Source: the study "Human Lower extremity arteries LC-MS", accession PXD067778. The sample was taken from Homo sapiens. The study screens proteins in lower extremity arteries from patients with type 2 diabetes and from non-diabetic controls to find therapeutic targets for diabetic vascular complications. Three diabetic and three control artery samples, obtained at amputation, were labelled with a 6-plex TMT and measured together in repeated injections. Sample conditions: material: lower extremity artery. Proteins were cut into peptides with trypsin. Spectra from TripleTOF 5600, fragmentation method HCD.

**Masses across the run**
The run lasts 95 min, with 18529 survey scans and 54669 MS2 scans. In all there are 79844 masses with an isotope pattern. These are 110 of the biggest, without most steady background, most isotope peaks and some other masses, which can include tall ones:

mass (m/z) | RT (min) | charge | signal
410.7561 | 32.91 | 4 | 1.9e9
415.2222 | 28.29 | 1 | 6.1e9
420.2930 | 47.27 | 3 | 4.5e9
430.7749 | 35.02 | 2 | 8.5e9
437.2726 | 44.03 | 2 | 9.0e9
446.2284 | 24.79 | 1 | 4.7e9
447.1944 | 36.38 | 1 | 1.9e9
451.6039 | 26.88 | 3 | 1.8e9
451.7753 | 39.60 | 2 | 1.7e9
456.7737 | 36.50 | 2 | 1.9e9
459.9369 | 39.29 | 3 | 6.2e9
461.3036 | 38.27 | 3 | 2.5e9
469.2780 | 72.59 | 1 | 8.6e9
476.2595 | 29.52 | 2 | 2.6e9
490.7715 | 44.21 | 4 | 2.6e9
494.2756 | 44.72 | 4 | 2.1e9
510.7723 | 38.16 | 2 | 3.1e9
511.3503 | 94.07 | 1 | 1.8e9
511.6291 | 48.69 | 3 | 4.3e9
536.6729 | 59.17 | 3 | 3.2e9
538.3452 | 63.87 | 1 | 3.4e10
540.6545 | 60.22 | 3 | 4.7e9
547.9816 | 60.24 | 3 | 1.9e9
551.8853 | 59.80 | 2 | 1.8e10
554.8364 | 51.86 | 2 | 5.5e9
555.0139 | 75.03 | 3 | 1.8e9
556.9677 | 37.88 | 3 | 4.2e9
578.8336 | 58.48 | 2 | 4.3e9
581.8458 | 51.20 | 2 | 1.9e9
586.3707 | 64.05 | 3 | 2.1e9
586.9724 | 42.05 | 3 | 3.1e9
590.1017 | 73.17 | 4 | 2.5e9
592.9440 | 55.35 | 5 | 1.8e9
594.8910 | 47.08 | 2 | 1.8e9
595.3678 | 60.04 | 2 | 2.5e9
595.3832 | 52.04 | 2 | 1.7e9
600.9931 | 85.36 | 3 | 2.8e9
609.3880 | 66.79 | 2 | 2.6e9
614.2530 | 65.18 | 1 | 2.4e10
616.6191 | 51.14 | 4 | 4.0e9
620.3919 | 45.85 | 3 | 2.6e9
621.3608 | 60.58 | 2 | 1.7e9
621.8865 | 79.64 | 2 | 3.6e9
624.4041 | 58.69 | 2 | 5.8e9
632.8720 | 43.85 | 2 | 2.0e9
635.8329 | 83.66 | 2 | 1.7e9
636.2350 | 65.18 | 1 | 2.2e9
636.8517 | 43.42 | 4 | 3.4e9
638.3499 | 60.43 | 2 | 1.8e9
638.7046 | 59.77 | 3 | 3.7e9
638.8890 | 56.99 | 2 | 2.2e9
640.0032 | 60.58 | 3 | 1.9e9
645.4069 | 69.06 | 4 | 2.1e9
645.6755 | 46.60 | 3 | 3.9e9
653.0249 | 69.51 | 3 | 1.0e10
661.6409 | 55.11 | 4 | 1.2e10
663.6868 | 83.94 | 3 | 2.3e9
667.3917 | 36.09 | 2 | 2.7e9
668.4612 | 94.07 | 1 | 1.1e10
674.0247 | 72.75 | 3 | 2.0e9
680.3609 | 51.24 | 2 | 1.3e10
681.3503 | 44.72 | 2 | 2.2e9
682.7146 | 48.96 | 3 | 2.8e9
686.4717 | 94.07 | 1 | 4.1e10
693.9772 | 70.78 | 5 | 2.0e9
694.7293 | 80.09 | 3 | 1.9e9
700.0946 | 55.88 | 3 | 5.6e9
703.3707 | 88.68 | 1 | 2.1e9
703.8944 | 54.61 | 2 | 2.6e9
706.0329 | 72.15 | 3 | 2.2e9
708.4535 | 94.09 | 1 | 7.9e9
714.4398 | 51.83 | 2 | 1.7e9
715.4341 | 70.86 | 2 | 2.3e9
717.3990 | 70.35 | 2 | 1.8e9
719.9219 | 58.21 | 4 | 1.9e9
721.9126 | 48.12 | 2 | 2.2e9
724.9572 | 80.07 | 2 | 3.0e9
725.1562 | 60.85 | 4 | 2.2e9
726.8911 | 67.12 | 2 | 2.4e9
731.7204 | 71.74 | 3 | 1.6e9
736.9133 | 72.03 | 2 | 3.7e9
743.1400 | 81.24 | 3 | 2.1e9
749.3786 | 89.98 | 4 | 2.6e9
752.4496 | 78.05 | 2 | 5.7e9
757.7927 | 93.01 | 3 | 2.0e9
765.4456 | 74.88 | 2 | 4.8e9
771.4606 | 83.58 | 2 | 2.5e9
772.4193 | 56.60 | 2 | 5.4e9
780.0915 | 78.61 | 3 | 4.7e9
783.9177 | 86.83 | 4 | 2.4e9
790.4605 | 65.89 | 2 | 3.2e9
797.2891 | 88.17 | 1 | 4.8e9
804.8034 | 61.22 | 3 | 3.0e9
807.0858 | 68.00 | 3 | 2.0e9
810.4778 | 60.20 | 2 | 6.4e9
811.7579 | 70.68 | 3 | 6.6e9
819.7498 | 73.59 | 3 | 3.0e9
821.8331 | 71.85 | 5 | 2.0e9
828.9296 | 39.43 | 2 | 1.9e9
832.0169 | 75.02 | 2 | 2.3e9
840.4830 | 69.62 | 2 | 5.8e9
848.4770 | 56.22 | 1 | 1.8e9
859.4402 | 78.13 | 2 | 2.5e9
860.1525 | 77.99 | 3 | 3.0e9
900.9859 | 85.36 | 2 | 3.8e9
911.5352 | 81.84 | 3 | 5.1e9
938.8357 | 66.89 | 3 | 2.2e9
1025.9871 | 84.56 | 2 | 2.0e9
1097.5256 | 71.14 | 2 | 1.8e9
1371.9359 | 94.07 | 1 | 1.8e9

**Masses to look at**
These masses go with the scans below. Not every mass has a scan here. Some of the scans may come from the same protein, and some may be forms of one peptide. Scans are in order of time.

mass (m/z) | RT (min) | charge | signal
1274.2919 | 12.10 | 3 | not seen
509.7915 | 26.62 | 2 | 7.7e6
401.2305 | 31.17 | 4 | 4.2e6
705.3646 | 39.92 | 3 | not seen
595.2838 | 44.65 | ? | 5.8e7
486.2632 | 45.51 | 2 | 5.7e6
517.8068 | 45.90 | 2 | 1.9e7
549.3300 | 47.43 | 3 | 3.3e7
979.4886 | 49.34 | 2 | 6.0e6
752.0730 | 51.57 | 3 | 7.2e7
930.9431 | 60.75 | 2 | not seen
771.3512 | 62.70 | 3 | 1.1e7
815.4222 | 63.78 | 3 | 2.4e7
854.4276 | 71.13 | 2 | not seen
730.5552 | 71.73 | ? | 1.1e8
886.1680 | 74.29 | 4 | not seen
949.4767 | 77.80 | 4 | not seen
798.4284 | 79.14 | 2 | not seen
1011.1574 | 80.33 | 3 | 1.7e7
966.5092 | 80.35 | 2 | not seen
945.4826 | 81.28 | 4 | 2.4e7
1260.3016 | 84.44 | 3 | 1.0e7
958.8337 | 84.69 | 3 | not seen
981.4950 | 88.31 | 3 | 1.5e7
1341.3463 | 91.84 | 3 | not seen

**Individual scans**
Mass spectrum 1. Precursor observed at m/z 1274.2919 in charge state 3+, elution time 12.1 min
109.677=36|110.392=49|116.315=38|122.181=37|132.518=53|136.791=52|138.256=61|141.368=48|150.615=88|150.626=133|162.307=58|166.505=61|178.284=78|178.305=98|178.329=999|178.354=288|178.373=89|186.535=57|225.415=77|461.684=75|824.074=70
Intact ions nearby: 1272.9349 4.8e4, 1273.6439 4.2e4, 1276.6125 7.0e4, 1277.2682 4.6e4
Matched peaks: no ion series assigned
Best hit: unknown

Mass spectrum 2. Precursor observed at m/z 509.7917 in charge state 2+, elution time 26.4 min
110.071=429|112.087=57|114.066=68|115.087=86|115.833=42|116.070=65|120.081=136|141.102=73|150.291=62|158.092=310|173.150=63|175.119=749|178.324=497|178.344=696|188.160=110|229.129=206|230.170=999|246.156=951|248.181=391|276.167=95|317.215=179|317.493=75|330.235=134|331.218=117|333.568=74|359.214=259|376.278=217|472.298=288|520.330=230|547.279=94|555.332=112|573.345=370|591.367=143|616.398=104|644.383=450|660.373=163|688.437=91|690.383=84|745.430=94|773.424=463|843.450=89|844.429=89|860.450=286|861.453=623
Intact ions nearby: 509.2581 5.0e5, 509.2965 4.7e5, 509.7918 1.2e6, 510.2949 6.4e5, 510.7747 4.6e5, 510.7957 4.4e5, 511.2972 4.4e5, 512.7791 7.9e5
Matched peaks: 175.119: y1; 246.156: y2; 547.279: y5; 660.373: y6; 359.214: b1; 472.298: b2; 573.345: b3; 644.383: b4; 773.424: b5; 158.092: y1-17; 229.129: y2-17; 555.332: b3-18; 331.218: a1; 745.430: a5; 112.087: Imm-R-17; 230.170: intact tag
Best hit: [TMT6plex]-ELTAEAR - 98%

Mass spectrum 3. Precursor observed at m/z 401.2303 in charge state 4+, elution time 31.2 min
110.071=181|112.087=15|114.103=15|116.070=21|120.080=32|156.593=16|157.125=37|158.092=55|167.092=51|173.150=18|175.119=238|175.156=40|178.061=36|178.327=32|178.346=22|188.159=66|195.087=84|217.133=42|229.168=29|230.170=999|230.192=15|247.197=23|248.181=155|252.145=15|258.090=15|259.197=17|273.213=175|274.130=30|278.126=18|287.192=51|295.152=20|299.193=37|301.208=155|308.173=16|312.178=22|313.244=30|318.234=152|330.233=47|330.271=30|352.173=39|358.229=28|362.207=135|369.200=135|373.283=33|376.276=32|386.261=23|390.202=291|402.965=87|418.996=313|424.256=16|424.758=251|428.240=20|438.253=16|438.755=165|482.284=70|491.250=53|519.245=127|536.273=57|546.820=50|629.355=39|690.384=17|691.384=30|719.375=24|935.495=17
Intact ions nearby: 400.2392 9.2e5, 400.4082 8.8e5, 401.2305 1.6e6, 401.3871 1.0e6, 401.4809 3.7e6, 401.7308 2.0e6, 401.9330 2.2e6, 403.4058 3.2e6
Matched peaks: 175.119: y1; 312.178: y2; 156.593: y2(2+); 369.200: y3; 482.284: y4; 629.355: y5; 390.202: b1; 519.245: b2; 438.755: b3(2+); 158.092: y1-17; 295.152: y2-17; 352.173: y3-17; 362.207: a1; 491.250: a2; 308.173: int LGH; 110.071: Imm-H; 112.087: Imm-R-17; 120.080: Imm-F; 230.170: intact tag
Best hit: [TMT6plex]-C[Carbamidomethyl]EK[TMT6plex]PFLGHR - 99%

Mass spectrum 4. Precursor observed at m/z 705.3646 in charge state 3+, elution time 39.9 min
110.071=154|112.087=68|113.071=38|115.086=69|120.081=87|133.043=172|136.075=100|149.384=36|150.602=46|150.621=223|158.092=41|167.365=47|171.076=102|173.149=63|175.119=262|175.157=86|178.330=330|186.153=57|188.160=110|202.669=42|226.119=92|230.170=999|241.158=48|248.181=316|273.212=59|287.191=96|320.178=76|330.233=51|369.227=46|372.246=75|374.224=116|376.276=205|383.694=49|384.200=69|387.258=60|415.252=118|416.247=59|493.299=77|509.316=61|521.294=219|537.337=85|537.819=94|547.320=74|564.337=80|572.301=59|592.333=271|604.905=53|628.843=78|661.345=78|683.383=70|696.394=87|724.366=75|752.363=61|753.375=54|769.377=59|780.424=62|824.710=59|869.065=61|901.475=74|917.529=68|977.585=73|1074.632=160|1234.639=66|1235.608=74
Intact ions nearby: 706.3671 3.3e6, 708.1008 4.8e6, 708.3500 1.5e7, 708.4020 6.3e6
Matched peaks: 175.119: y1; 977.585: y6; 1074.632: y7; 537.819: y7(2+); 287.191: b1; 374.224: b2; 521.294: b3; 592.333: b4; 752.363: b5; 158.092: y1-17; 753.375: y10-17(2+); 493.299: a3; 564.337: a4; 724.366: a5; 112.087: Imm-R-17; 120.081: Imm-F; 133.043: Imm-C(cam); 136.075: Imm-Y; 230.170: intact tag
Best hit: [TMT6plex]-GSFAC[Carbamidomethyl]QC[Carbamidomethyl]PPGYQK[TMT6plex]R - 99%

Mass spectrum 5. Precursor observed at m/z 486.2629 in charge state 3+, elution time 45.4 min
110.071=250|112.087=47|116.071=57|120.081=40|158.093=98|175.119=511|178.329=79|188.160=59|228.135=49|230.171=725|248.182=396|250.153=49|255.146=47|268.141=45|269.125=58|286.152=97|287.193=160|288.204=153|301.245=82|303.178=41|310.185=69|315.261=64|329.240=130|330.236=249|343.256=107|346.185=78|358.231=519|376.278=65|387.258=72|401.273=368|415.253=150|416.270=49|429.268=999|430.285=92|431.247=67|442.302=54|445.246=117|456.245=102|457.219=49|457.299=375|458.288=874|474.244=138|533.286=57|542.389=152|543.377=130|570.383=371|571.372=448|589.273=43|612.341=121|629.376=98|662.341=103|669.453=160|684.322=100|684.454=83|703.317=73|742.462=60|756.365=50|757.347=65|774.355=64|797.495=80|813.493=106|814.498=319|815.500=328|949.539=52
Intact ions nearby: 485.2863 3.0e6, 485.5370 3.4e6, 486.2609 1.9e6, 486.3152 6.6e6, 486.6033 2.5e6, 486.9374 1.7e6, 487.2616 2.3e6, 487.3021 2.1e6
Matched peaks: no ion series assigned
Best hit: unknown

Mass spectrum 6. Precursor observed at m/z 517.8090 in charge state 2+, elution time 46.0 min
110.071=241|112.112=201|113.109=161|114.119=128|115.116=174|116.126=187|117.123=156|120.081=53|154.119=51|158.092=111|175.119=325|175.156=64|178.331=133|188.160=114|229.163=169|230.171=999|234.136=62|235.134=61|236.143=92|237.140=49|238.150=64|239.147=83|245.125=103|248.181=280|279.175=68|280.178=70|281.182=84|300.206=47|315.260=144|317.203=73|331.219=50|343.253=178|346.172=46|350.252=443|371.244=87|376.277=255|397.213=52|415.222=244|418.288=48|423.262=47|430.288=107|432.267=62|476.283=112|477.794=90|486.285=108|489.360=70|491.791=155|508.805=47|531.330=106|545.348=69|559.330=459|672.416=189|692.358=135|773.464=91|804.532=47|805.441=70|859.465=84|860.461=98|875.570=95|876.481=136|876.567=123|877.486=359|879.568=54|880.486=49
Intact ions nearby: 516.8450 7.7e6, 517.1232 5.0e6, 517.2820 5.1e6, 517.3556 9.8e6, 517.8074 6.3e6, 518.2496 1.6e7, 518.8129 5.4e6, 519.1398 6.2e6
Matched peaks: 175.119: y1; 476.283: y4; 692.358: y6; 343.253: b1; 430.288: b2; 559.330: b3; 672.416: b4; 773.464: b5; 158.092: y1-17; 245.125: y2-17; 346.172: y3-17; 315.260: a1; 531.330: a3; 508.805: prec-18(2+); 230.171: intact tag
Best hit: [TMT6plex]-LSELTSR - 99%

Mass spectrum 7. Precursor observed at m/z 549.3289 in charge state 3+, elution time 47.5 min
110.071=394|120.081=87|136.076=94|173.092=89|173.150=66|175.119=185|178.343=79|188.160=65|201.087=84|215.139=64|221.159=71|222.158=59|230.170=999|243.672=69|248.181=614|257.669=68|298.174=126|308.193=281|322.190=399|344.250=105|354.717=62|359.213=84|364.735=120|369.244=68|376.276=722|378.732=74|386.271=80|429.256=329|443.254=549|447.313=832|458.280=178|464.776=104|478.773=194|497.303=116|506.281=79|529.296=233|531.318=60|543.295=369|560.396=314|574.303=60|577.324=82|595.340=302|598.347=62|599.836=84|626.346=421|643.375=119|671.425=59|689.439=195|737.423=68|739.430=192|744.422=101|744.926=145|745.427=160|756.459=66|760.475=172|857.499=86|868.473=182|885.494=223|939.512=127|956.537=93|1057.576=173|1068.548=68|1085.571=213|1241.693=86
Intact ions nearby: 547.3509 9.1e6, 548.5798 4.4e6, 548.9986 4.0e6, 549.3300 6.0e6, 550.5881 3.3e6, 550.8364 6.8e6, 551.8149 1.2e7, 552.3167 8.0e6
Matched peaks: 376.276: y1; 447.313: y2; 560.396: y3; 689.439: y4; 760.475: y5; 386.271: b1; 257.669: b2(2+); 643.375: b3; 322.190: b3(2+); 756.459: b4; 378.732: b4(2+); 885.494: b5; 443.254: b5(2+); 956.537: b6; 478.773: b6(2+); 1085.571: b7; 543.295: b7(2+); 599.836: b8(2+); 671.425: y4-18; 1241.693: y9-18; 497.303: b2-17; 626.346: b3-17; 739.430: b4-17; 868.473: b5-17; 939.512: b6-17; 1068.548: b7-17; 857.499: a5; 173.092: int EA-28; 201.087: int EA; 230.170: intact tag
Best hit: [TMT6plex]-RQELEAELAK[TMT6plex] picked at isotope +1 - 90%

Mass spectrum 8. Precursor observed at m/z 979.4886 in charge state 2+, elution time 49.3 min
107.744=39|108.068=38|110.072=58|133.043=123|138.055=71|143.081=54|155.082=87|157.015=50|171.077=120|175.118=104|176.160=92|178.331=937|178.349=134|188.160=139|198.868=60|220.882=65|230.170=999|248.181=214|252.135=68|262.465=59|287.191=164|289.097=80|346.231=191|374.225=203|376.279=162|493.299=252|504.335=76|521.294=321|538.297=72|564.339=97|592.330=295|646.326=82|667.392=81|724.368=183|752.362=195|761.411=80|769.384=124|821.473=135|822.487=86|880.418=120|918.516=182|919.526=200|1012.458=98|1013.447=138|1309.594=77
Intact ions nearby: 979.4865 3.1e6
Compared with scan 4, this peptide measures about 156.11 Da lighter. Shared peaks include scan 4's b1, b2, b3, b4 and b5. Moved by the same mass: that scan's y6 to 821.473 (y5 here), y7 to 918.516 (y6 here).
Matched peaks: 376.279: y1; 504.335: y2; 667.392: y3; 821.473: y5; 918.516: y6; 287.191: b1; 374.225: b2; 521.294: b3; 592.330: b4; 752.362: b5; 880.418: b6; 346.231: a2; 493.299: a3; 564.339: a4; 724.368: a5; 252.135: int PPG; 133.043: Imm-C(cam); 230.170: intact tag; 919.526: y6+i
Best hit: [TMT6plex]-GSFAC[Carbamidomethyl]QC[Carbamidomethyl]PPGYQK[TMT6plex] - 99%

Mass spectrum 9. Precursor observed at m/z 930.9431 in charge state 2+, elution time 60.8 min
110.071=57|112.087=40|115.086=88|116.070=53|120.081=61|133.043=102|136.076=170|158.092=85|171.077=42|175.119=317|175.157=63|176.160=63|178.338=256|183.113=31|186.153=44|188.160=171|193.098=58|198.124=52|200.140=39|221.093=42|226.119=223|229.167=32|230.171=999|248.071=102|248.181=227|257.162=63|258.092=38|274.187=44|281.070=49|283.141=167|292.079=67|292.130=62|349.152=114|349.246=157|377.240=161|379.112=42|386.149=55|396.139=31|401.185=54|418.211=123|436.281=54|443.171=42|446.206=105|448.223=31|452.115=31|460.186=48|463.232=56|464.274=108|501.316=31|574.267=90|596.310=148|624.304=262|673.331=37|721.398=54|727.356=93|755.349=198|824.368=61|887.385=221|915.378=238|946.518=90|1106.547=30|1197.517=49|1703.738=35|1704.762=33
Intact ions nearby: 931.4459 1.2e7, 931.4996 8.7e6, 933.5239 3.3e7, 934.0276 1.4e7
Matched peaks: 175.119: y1; 274.187: y2; 501.316: y4; 721.398: y6; 946.518: y8; 1106.547: y9; 377.240: b1; 464.274: b2; 624.304: b3; 755.349: b4; 915.378: b5; 1197.517: b8; 158.092: y1-17; 257.162: y2-17; 349.246: a1; 436.281: a2; 596.310: a3; 727.356: a4; 887.385: a5; 283.141: int PQG; 349.152: int QGY; 379.112: int SC[Carbamidomethyl]M; 386.149: int C[Carbamidomethyl]PQ; 443.171: int C[Carbamidomethyl]PQG; 446.206: int PQGY; 448.223: int GYQV; 452.115: int C[Carbamidomethyl]MC[Carbamidomethyl]; 574.267: int PQGYQ; 673.331: int PQGYQV; 112.087: Imm-R-17; 120.081: Imm-F; 133.043: Imm-C(cam); 136.076: Imm-Y; 230.171: intact tag
Best hit: [TMT6plex]-FSC[Carbamidomethyl]MC[Carbamidomethyl]PQGYQVVR - 99%

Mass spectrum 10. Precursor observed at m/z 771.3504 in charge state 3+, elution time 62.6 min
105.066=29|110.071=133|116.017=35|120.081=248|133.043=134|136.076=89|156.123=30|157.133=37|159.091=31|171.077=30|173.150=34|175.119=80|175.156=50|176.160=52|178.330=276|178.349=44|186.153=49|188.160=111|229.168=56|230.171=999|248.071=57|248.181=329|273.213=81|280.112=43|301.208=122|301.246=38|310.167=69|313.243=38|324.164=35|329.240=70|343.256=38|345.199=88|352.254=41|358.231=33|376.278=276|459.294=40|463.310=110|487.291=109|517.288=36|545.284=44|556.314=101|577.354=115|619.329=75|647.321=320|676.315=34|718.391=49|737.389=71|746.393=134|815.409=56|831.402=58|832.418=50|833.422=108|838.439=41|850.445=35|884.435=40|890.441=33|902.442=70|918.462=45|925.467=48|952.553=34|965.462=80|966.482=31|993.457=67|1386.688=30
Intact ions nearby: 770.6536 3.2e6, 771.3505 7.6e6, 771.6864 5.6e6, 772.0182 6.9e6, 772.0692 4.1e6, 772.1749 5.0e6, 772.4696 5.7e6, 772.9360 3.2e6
Matched peaks: 376.278: y1; 463.310: y2; 577.354: y3; 737.389: y4; 838.439: y5; 925.467: y6; 301.208: b1; 487.291: b2; 647.321: b3; 746.393: b4; 833.422: b5; 993.457: b6; 815.409: b5-18; 273.213: a1; 459.294: a2; 619.329: a3; 718.391: a4; 965.462: a6; 120.081: Imm-F; 133.043: Imm-C(cam); 159.091: Imm-W; 230.171: intact tag
Best hit: [TMT6plex]-AWC[Carbamidomethyl]VSC[Carbamidomethyl]FSC[Carbamidomethyl]STC[Carbamidomethyl]NSK[TMT6plex] - 99%

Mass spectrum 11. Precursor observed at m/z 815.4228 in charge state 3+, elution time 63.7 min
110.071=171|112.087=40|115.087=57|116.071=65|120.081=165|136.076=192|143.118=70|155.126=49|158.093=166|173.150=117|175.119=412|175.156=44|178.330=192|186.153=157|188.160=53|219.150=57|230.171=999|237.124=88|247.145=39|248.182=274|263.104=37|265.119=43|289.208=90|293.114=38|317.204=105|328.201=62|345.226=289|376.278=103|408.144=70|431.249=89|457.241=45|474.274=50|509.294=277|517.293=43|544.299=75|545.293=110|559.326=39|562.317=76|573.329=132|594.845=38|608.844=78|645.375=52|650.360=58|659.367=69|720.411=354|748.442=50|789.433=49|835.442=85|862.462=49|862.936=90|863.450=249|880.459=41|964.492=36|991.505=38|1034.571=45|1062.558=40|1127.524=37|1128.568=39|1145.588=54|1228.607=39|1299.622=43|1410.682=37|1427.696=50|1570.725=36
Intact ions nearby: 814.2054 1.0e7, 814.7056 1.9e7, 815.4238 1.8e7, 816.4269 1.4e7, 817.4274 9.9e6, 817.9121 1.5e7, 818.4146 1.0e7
Matched peaks: 175.119: y1; 345.226: y3; 474.274: y4; 720.411: y6; 835.442: y7; 964.492: y8; 1228.607: y10; 1299.622: y11; 1427.696: y12; 317.204: b1; 431.249: b2; 545.293: b3; 509.294: b5(2+); 573.329: b6(2+); 608.844: b7(2+); 659.367: b8(2+); 862.936: b11(2+); 158.093: y1-17; 328.201: y3-17; 457.241: y4-17; 1410.682: y12-17; 650.360: b8-18(2+); 289.208: a1; 517.293: a3; 219.150: int FV-28; 237.124: int TY-28; 247.145: int FV; 263.104: int DF; 265.119: int TY; 293.114: int YE; 408.144: int YED; 112.087: Imm-R-17; 120.081: Imm-F; 136.076: Imm-Y; 230.171: intact tag
Best hit: [TMT6plex]-SNNK[TMT6plex]DQATYEDFVEGLR - 99%

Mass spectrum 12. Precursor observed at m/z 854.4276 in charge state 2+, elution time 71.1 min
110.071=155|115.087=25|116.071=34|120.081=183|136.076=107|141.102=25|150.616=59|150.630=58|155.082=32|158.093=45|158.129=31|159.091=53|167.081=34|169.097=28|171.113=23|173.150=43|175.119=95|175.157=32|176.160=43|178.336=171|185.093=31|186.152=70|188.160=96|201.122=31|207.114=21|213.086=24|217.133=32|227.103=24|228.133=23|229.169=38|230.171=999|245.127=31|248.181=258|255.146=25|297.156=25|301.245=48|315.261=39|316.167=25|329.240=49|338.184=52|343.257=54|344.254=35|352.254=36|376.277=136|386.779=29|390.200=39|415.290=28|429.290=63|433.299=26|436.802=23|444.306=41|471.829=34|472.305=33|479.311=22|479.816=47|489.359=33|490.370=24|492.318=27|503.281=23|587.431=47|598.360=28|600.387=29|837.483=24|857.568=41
Matched peaks: no ion series assigned
Best hit: not identified

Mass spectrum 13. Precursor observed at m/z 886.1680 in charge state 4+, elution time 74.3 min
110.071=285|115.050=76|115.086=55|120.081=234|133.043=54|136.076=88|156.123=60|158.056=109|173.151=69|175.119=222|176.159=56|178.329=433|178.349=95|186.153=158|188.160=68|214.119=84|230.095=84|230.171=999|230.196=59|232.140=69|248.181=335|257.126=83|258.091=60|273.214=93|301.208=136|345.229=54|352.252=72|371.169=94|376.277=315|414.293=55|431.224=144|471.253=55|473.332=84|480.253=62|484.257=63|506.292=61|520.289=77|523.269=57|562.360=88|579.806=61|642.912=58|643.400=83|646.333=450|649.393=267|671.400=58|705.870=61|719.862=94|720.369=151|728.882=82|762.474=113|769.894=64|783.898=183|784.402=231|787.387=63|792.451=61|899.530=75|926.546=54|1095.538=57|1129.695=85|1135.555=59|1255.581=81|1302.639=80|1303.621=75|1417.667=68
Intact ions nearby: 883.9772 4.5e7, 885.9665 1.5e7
Matched peaks: 175.119: y1; 232.140: y2; 345.229: y3; 1095.538: y10; 1255.581: y11; 520.289: b4(2+); 646.333: b6(2+); 431.224: b6(3+); 719.862: b7(2+); 480.253: b7(3+); 783.898: b8(2+); 579.806: b5-18(2+); 110.071: Imm-H; 120.081: Imm-F; 133.043: Imm-C(cam); 136.076: Imm-Y; 230.171: intact tag; 720.369: b7(2+)+i; 784.402: b8(2+)+i
Best hit: [TMT6plex]-K[TMT6plex]YC[Carbamidomethyl]EHDFQMLFAPC[Carbamidomethyl]C[Carbamidomethyl]GSC[Carbamidomethyl]GEFIIGR picked at isotope +1 - 90%

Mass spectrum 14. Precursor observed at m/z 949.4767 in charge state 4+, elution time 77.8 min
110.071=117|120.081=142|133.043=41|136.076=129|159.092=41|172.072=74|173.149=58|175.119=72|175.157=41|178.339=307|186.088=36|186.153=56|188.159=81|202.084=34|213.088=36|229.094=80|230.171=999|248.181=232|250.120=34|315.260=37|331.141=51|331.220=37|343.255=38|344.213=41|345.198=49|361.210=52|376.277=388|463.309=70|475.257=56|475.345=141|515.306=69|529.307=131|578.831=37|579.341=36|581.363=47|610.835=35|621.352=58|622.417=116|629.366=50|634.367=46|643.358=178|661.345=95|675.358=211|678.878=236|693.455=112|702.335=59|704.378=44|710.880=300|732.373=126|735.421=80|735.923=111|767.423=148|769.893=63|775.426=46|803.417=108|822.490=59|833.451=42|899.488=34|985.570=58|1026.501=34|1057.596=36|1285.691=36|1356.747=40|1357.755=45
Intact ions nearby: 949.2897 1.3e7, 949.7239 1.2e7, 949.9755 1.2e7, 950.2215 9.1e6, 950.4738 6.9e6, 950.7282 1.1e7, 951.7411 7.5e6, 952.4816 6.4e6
Matched peaks: 376.277: y1; 475.345: y2; 622.417: y3; 693.455: y4; 822.490: y5; 985.570: y6; 610.835: b6(2+); 675.358: b7(2+); 710.880: b8(2+); 767.423: b9(2+); 1057.596: b5-64; 1356.747: b8-64; 120.081: Imm-F; 133.043: Imm-C(cam); 136.076: Imm-Y; 230.171: intact tag; 1357.755: b8-64+i
Best hit: [TMT6plex]-M[Oxidation]K[TMT6plex]EEEVEALMAGQEDSNGC[Carbamidomethyl]INYEAFVK[TMT6plex] - 90%

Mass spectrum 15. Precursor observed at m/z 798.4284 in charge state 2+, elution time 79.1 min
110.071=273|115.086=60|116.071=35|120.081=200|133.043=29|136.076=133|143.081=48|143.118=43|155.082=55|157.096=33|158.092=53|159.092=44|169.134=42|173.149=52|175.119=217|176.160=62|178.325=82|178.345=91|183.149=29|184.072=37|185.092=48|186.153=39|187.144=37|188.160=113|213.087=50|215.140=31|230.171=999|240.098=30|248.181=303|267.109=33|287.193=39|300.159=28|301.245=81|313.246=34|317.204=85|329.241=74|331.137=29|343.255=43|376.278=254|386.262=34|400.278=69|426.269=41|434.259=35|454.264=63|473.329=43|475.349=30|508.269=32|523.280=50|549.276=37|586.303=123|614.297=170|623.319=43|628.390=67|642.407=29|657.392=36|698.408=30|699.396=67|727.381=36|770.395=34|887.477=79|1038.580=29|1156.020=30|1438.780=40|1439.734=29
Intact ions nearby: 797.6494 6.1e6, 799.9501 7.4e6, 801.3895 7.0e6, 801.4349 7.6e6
Matched peaks: no ion series assigned
Best hit: no peptide assigned

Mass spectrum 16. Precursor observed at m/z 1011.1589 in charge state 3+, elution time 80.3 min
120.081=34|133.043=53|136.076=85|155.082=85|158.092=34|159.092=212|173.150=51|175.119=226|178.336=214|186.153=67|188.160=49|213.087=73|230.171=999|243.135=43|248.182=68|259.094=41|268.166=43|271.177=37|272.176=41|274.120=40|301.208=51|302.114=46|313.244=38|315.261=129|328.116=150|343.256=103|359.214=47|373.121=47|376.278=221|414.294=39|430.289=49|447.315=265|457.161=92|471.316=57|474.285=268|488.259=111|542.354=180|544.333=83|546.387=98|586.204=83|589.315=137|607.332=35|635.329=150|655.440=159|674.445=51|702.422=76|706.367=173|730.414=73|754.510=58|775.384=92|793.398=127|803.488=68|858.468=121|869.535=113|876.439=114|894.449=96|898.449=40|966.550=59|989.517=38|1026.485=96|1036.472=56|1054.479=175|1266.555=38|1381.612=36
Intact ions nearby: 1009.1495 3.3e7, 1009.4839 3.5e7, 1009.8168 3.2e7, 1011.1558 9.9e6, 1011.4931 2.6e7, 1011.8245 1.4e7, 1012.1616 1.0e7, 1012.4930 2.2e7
Matched peaks: 376.278: y1; 447.315: y2; 546.387: y3; 674.445: y4; 803.488: y5; 966.550: y6; 359.214: b1; 488.259: b2; 635.329: b3; 706.367: b4; 793.398: b5; 894.449: b6; 1054.479: b7; 1266.555: b9; 430.289: y2-17; 775.384: b5-18; 876.439: b6-18; 1036.472: b7-18; 607.332: a3; 1026.485: a7; 328.116: int PDD; 373.121: int C[Carbamidomethyl]PD; 457.161: int PDDE; 586.204: int PDDEE; 120.081: Imm-F; 133.043: Imm-C(cam); 136.076: Imm-Y; 230.171: intact tag
Best hit: [TMT6plex]-EEFASTC[Carbamidomethyl]PDDEEIELAYEQVAK[TMT6plex] - 99%

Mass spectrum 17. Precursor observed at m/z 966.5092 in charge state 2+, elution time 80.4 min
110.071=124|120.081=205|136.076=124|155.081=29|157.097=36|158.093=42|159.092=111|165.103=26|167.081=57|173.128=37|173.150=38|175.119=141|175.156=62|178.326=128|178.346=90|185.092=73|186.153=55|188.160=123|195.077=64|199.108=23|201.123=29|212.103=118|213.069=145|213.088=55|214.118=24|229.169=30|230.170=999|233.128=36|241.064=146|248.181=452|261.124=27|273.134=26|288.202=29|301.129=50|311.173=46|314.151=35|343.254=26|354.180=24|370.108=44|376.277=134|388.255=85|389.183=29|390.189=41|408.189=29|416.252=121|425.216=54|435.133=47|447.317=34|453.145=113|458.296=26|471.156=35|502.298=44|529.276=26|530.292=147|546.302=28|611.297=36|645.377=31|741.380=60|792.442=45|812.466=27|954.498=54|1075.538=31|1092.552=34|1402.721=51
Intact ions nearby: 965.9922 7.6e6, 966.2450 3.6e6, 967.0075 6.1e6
Matched peaks: 175.119: y1; 288.202: y2; 546.302: y6; 645.377: y7; 792.442: y8; 1092.552: y10; 1402.721: y13; 416.252: b1; 530.292: b2; 741.380: b4; 954.498: b6; 158.093: y1-17; 529.276: y6-17; 1075.538: y10-17; 388.255: a1; 502.298: a2; 214.118: int VGG; 311.173: int PNV; 425.216: int NPNV; 611.297: int PNVNW; 120.081: Imm-F; 159.092: Imm-W; 230.170: intact tag
Best hit: [TMT6plex]-WNPNVNWFVGGGSIR - 99%

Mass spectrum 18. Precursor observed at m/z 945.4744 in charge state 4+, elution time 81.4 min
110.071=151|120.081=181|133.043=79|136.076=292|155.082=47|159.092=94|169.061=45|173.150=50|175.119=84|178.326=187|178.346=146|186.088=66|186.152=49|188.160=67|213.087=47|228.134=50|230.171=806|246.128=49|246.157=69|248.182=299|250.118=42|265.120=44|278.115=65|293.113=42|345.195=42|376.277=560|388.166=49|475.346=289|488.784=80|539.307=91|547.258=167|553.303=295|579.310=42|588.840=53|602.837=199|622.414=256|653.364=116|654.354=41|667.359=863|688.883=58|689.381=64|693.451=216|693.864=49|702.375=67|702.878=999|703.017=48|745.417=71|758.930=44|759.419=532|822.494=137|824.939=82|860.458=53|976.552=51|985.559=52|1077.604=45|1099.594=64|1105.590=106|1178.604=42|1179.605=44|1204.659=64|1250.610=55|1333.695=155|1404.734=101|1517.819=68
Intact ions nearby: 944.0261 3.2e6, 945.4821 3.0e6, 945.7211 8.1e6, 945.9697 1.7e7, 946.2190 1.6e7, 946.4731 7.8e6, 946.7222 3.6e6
Relative to scan 14, this peptide measures about 16.01 Da lighter. Shared peaks include scan 14's y1, y2, y3, y4, y5 and y6. Shifted by that mass, divided by the ion's charge: scan 14's b6(2+) to 602.837, b7(2+) to 667.359, b8(2+) to 702.878, b9(2+) to 759.419.
Matched peaks: 376.277: y1; 475.346: y2; 622.414: y3; 693.451: y4; 822.494: y5; 985.559: y6; 1099.594: y7; 976.552: b4; 488.784: b4(2+); 1105.590: b5; 553.303: b5(2+); 1204.659: b6; 602.837: b6(2+); 1333.695: b7; 667.359: b7(2+); 1404.734: b8; 702.878: b8(2+); 1517.819: b9; 759.419: b9(2+); 824.939: b10(2+); 860.458: b11(2+); 693.864: b8-18(2+); 1077.604: a5; 186.088: int GQ; 228.134: int IN; 250.118: int NY-28; 265.120: int YE-28; 278.115: int NY; 293.113: int YE; 388.166: int C[Carbamidomethyl]IN; 120.081: Imm-F; 133.043: Imm-C(cam); 136.076: Imm-Y; 230.171: intact tag
Best hit: [TMT6plex]-MK[TMT6plex]EEEVEALMAGQEDSNGC[Carbamidomethyl]INYEAFVK[TMT6plex] - 99%

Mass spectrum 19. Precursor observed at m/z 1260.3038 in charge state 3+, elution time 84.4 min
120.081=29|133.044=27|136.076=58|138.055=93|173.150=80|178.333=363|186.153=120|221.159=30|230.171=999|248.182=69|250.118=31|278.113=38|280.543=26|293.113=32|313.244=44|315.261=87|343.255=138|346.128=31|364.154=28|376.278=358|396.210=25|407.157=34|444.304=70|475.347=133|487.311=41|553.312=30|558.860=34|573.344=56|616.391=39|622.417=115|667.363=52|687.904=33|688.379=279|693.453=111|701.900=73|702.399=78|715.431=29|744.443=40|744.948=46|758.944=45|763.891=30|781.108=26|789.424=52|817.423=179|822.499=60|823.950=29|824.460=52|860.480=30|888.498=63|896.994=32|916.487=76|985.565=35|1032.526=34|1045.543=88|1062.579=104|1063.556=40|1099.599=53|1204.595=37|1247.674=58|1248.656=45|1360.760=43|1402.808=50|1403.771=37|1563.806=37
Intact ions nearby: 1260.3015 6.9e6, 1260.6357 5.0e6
The same neutral mass as scan 18, in a different charge state, but 3 min later. Recurring here: that scan's b7(2+), y1, y2, y3, y4, y5, y6 and y7.
Matched peaks: 376.278: y1; 475.347: y2; 622.417: y3; 693.453: y4; 822.499: y5; 985.565: y6; 1099.599: y7; 553.312: b5(2+); 667.363: b7(2+); 763.891: y11-17(2+); 120.081: Imm-F; 133.044: Imm-C(cam); 136.076: Imm-Y; 230.171: intact tag
Best hit: [TMT6plex]-MK[TMT6plex]EEEVEALMAGQEDSNGC[Carbamidomethyl]INYEAFVK[TMT6plex] - 90%

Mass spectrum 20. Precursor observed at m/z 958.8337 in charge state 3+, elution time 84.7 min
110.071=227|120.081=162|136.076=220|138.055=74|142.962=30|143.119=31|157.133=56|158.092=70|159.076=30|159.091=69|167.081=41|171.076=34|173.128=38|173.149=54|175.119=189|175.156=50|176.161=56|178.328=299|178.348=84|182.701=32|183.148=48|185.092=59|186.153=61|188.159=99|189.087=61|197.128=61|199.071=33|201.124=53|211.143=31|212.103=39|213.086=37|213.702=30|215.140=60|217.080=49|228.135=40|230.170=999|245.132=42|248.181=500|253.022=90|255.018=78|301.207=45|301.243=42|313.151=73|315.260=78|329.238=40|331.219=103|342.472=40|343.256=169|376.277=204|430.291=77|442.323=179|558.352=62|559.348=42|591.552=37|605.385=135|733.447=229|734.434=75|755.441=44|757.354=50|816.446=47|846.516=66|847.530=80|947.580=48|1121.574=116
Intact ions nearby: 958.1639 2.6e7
Matched peaks: 175.119: y1; 1121.574: y9; 343.256: b1; 442.323: b2; 605.385: b3; 733.447: b4; 846.516: b5; 947.580: b6; 158.092: y1-17; 315.260: a1; 313.151: int PSQ; 136.076: Imm-Y; 230.170: intact tag
Best hit: [TMT6plex]-LVYQITTSSESLSDPSQLNLYMR - 90%

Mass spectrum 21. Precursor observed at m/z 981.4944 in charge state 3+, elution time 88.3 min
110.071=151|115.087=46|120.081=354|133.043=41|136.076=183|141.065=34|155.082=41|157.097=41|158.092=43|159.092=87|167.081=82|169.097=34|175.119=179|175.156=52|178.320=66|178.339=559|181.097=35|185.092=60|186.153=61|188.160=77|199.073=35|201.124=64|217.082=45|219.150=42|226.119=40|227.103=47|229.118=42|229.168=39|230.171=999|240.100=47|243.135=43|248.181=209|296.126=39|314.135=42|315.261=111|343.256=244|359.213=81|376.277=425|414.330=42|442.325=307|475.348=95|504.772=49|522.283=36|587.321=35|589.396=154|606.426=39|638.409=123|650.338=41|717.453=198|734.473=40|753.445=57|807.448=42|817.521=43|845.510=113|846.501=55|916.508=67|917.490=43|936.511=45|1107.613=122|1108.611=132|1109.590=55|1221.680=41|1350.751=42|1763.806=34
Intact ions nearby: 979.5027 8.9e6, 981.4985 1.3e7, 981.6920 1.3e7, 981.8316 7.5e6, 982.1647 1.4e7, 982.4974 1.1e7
Matched peaks: 376.277: y1; 475.348: y2; 638.409: y3; 753.445: y4; 916.508: y5; 343.256: b1; 442.325: b2; 589.396: b3; 717.453: b4; 845.510: b5; 1107.613: b7; 315.261: a1; 414.330: a2; 817.521: a5; 296.126: int EPS-18; 314.135: int EPS; 120.081: Imm-F; 133.043: Imm-C(cam); 136.076: Imm-Y; 230.171: intact tag; 1108.611: b7+i
Best hit: [TMT6plex]-LVFQQFDLEPSEGC[Carbamidomethyl]FYDYVK[TMT6plex] - 99%

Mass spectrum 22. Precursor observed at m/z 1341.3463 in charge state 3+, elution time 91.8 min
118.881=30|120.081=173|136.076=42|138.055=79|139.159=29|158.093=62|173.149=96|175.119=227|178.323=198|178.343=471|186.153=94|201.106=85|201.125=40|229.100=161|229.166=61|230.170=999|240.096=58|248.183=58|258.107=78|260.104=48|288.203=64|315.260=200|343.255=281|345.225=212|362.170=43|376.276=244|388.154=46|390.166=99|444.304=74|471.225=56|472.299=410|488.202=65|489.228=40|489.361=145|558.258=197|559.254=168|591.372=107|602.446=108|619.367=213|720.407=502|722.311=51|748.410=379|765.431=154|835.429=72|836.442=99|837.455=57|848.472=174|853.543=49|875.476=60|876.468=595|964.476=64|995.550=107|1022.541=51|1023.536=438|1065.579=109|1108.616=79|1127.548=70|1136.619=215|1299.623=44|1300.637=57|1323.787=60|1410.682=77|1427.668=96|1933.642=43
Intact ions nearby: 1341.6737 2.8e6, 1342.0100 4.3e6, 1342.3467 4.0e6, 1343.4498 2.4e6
Relative to scan 11, the neutral mass is about 1577.77 Da heavier. Shared peaks include scan 11's y1, y3, y6, y7, y8 and y11.
Matched peaks: 175.119: y1; 288.203: y2; 345.225: y3; 720.407: y6; 835.429: y7; 964.476: y8; 1127.548: y9; 1299.623: y11; 343.255: b1; 472.299: b2; 619.367: b3; 748.410: b4; 876.468: b5; 1023.536: b6; 1136.619: b7; 158.093: y1-17; 315.260: a1; 444.304: a2; 591.372: a3; 848.472: a5; 201.106: int PM-28; 201.125: int IS; 229.100: int PM; 240.096: int EQ-18; 258.107: int EQ; 260.104: int MQ; 362.170: int DFV; 488.202: int PMMQ; 120.081: Imm-F; 136.076: Imm-Y; 230.170: intact tag; 1300.637: y11+i
Best hit: [TMT6plex]-IEFEQFLPMMQAISNNK[TMT6plex]DQATYEDFVEGLR - 99%

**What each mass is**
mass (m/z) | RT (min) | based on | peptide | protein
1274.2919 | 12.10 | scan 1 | unlabelled | -
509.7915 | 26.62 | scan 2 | [TMT6plex]-ELTAEAR | LIMS2
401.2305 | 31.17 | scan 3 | [TMT6plex]-C[Carbamidomethyl]EK[TMT6plex]PFLGHR | LIMS2 (or a close relative)
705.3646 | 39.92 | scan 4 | [TMT6plex]-GSFAC[Carbamidomethyl]QC[Carbamidomethyl]PPGYQK[TMT6plex]R | EFEMP1
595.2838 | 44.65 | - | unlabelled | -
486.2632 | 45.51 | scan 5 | unlabelled | -
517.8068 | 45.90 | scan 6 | [TMT6plex]-LSELTSR | LIMS2
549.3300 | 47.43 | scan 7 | [TMT6plex]-RQELEAELAK[TMT6plex] picked at isotope +1 | PLEC
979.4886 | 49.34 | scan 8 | [TMT6plex]-GSFAC[Carbamidomethyl]QC[Carbamidomethyl]PPGYQK[TMT6plex] | EFEMP1
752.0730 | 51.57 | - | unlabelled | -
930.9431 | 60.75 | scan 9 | [TMT6plex]-FSC[Carbamidomethyl]MC[Carbamidomethyl]PQGYQVVR | EFEMP1
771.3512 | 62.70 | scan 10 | [TMT6plex]-AWC[Carbamidomethyl]VSC[Carbamidomethyl]FSC[Carbamidomethyl]STC[Carbamidomethyl]NSK[TMT6plex] | LIMS2
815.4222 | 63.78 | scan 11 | [TMT6plex]-SNNK[TMT6plex]DQATYEDFVEGLR | MYL1
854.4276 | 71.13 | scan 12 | unlabelled | -
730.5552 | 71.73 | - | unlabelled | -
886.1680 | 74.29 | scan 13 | [TMT6plex]-K[TMT6plex]YC[Carbamidomethyl]EHDFQMLFAPC[Carbamidomethyl]C[Carbamidomethyl]GSC[Carbamidomethyl]GEFIIGR picked at isotope +1 | LIMS2
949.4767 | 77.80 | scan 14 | [TMT6plex]-M[Oxidation]K[TMT6plex]EEEVEALMAGQEDSNGC[Carbamidomethyl]INYEAFVK[TMT6plex] | MYL1
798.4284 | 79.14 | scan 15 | unlabelled | -
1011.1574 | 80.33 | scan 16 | [TMT6plex]-EEFASTC[Carbamidomethyl]PDDEEIELAYEQVAK[TMT6plex] | CLIC1
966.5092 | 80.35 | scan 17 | [TMT6plex]-WNPNVNWFVGGGSIR | MAMDC2
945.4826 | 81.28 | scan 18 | [TMT6plex]-MK[TMT6plex]EEEVEALMAGQEDSNGC[Carbamidomethyl]INYEAFVK[TMT6plex] | MYL1
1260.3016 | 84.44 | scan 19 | [TMT6plex]-MK[TMT6plex]EEEVEALMAGQEDSNGC[Carbamidomethyl]INYEAFVK[TMT6plex] | MYL1
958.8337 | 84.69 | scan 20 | [TMT6plex]-LVYQITTSSESLSDPSQLNLYMR | MAMDC2
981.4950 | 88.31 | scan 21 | [TMT6plex]-LVFQQFDLEPSEGC[Carbamidomethyl]FYDYVK[TMT6plex] | C1R
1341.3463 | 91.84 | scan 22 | [TMT6plex]-IEFEQFLPMMQAISNNK[TMT6plex]DQATYEDFVEGLR | MYL1

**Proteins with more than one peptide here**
- Scans 2, 3, 6, 10 and 13: 5 peptides of LIM and senescent cell antigen-like-containing domain protein 2 (LIMS2, Q7Z4I7). These scans cover residues 62-86, 172-178, 227-235, 275-289 and 323-329 of its 341 residues. 1 of the peptides could also come from a close relative.
- Scans 4, 8 and 9: 3 peptides of EGF-containing fibulin-like extracellular matrix protein 1 (EFEMP1, Q12805). These scans cover residues 195-208 and 316-328 of its 493 residues.
- Scans 11, 14, 18, 19 and 22: 3 peptides of Myosin light chain 1/3, skeletal muscle isoform (MYL1, P05976). These scans cover residues 108-137 and 163-189 of its 194 residues.
- Scans 17 and 20: 2 peptides of MAM domain-containing protein 2 (MAMDC2, Q7Z304). These scans cover residues 83-105 and 184-198 of its 686 residues.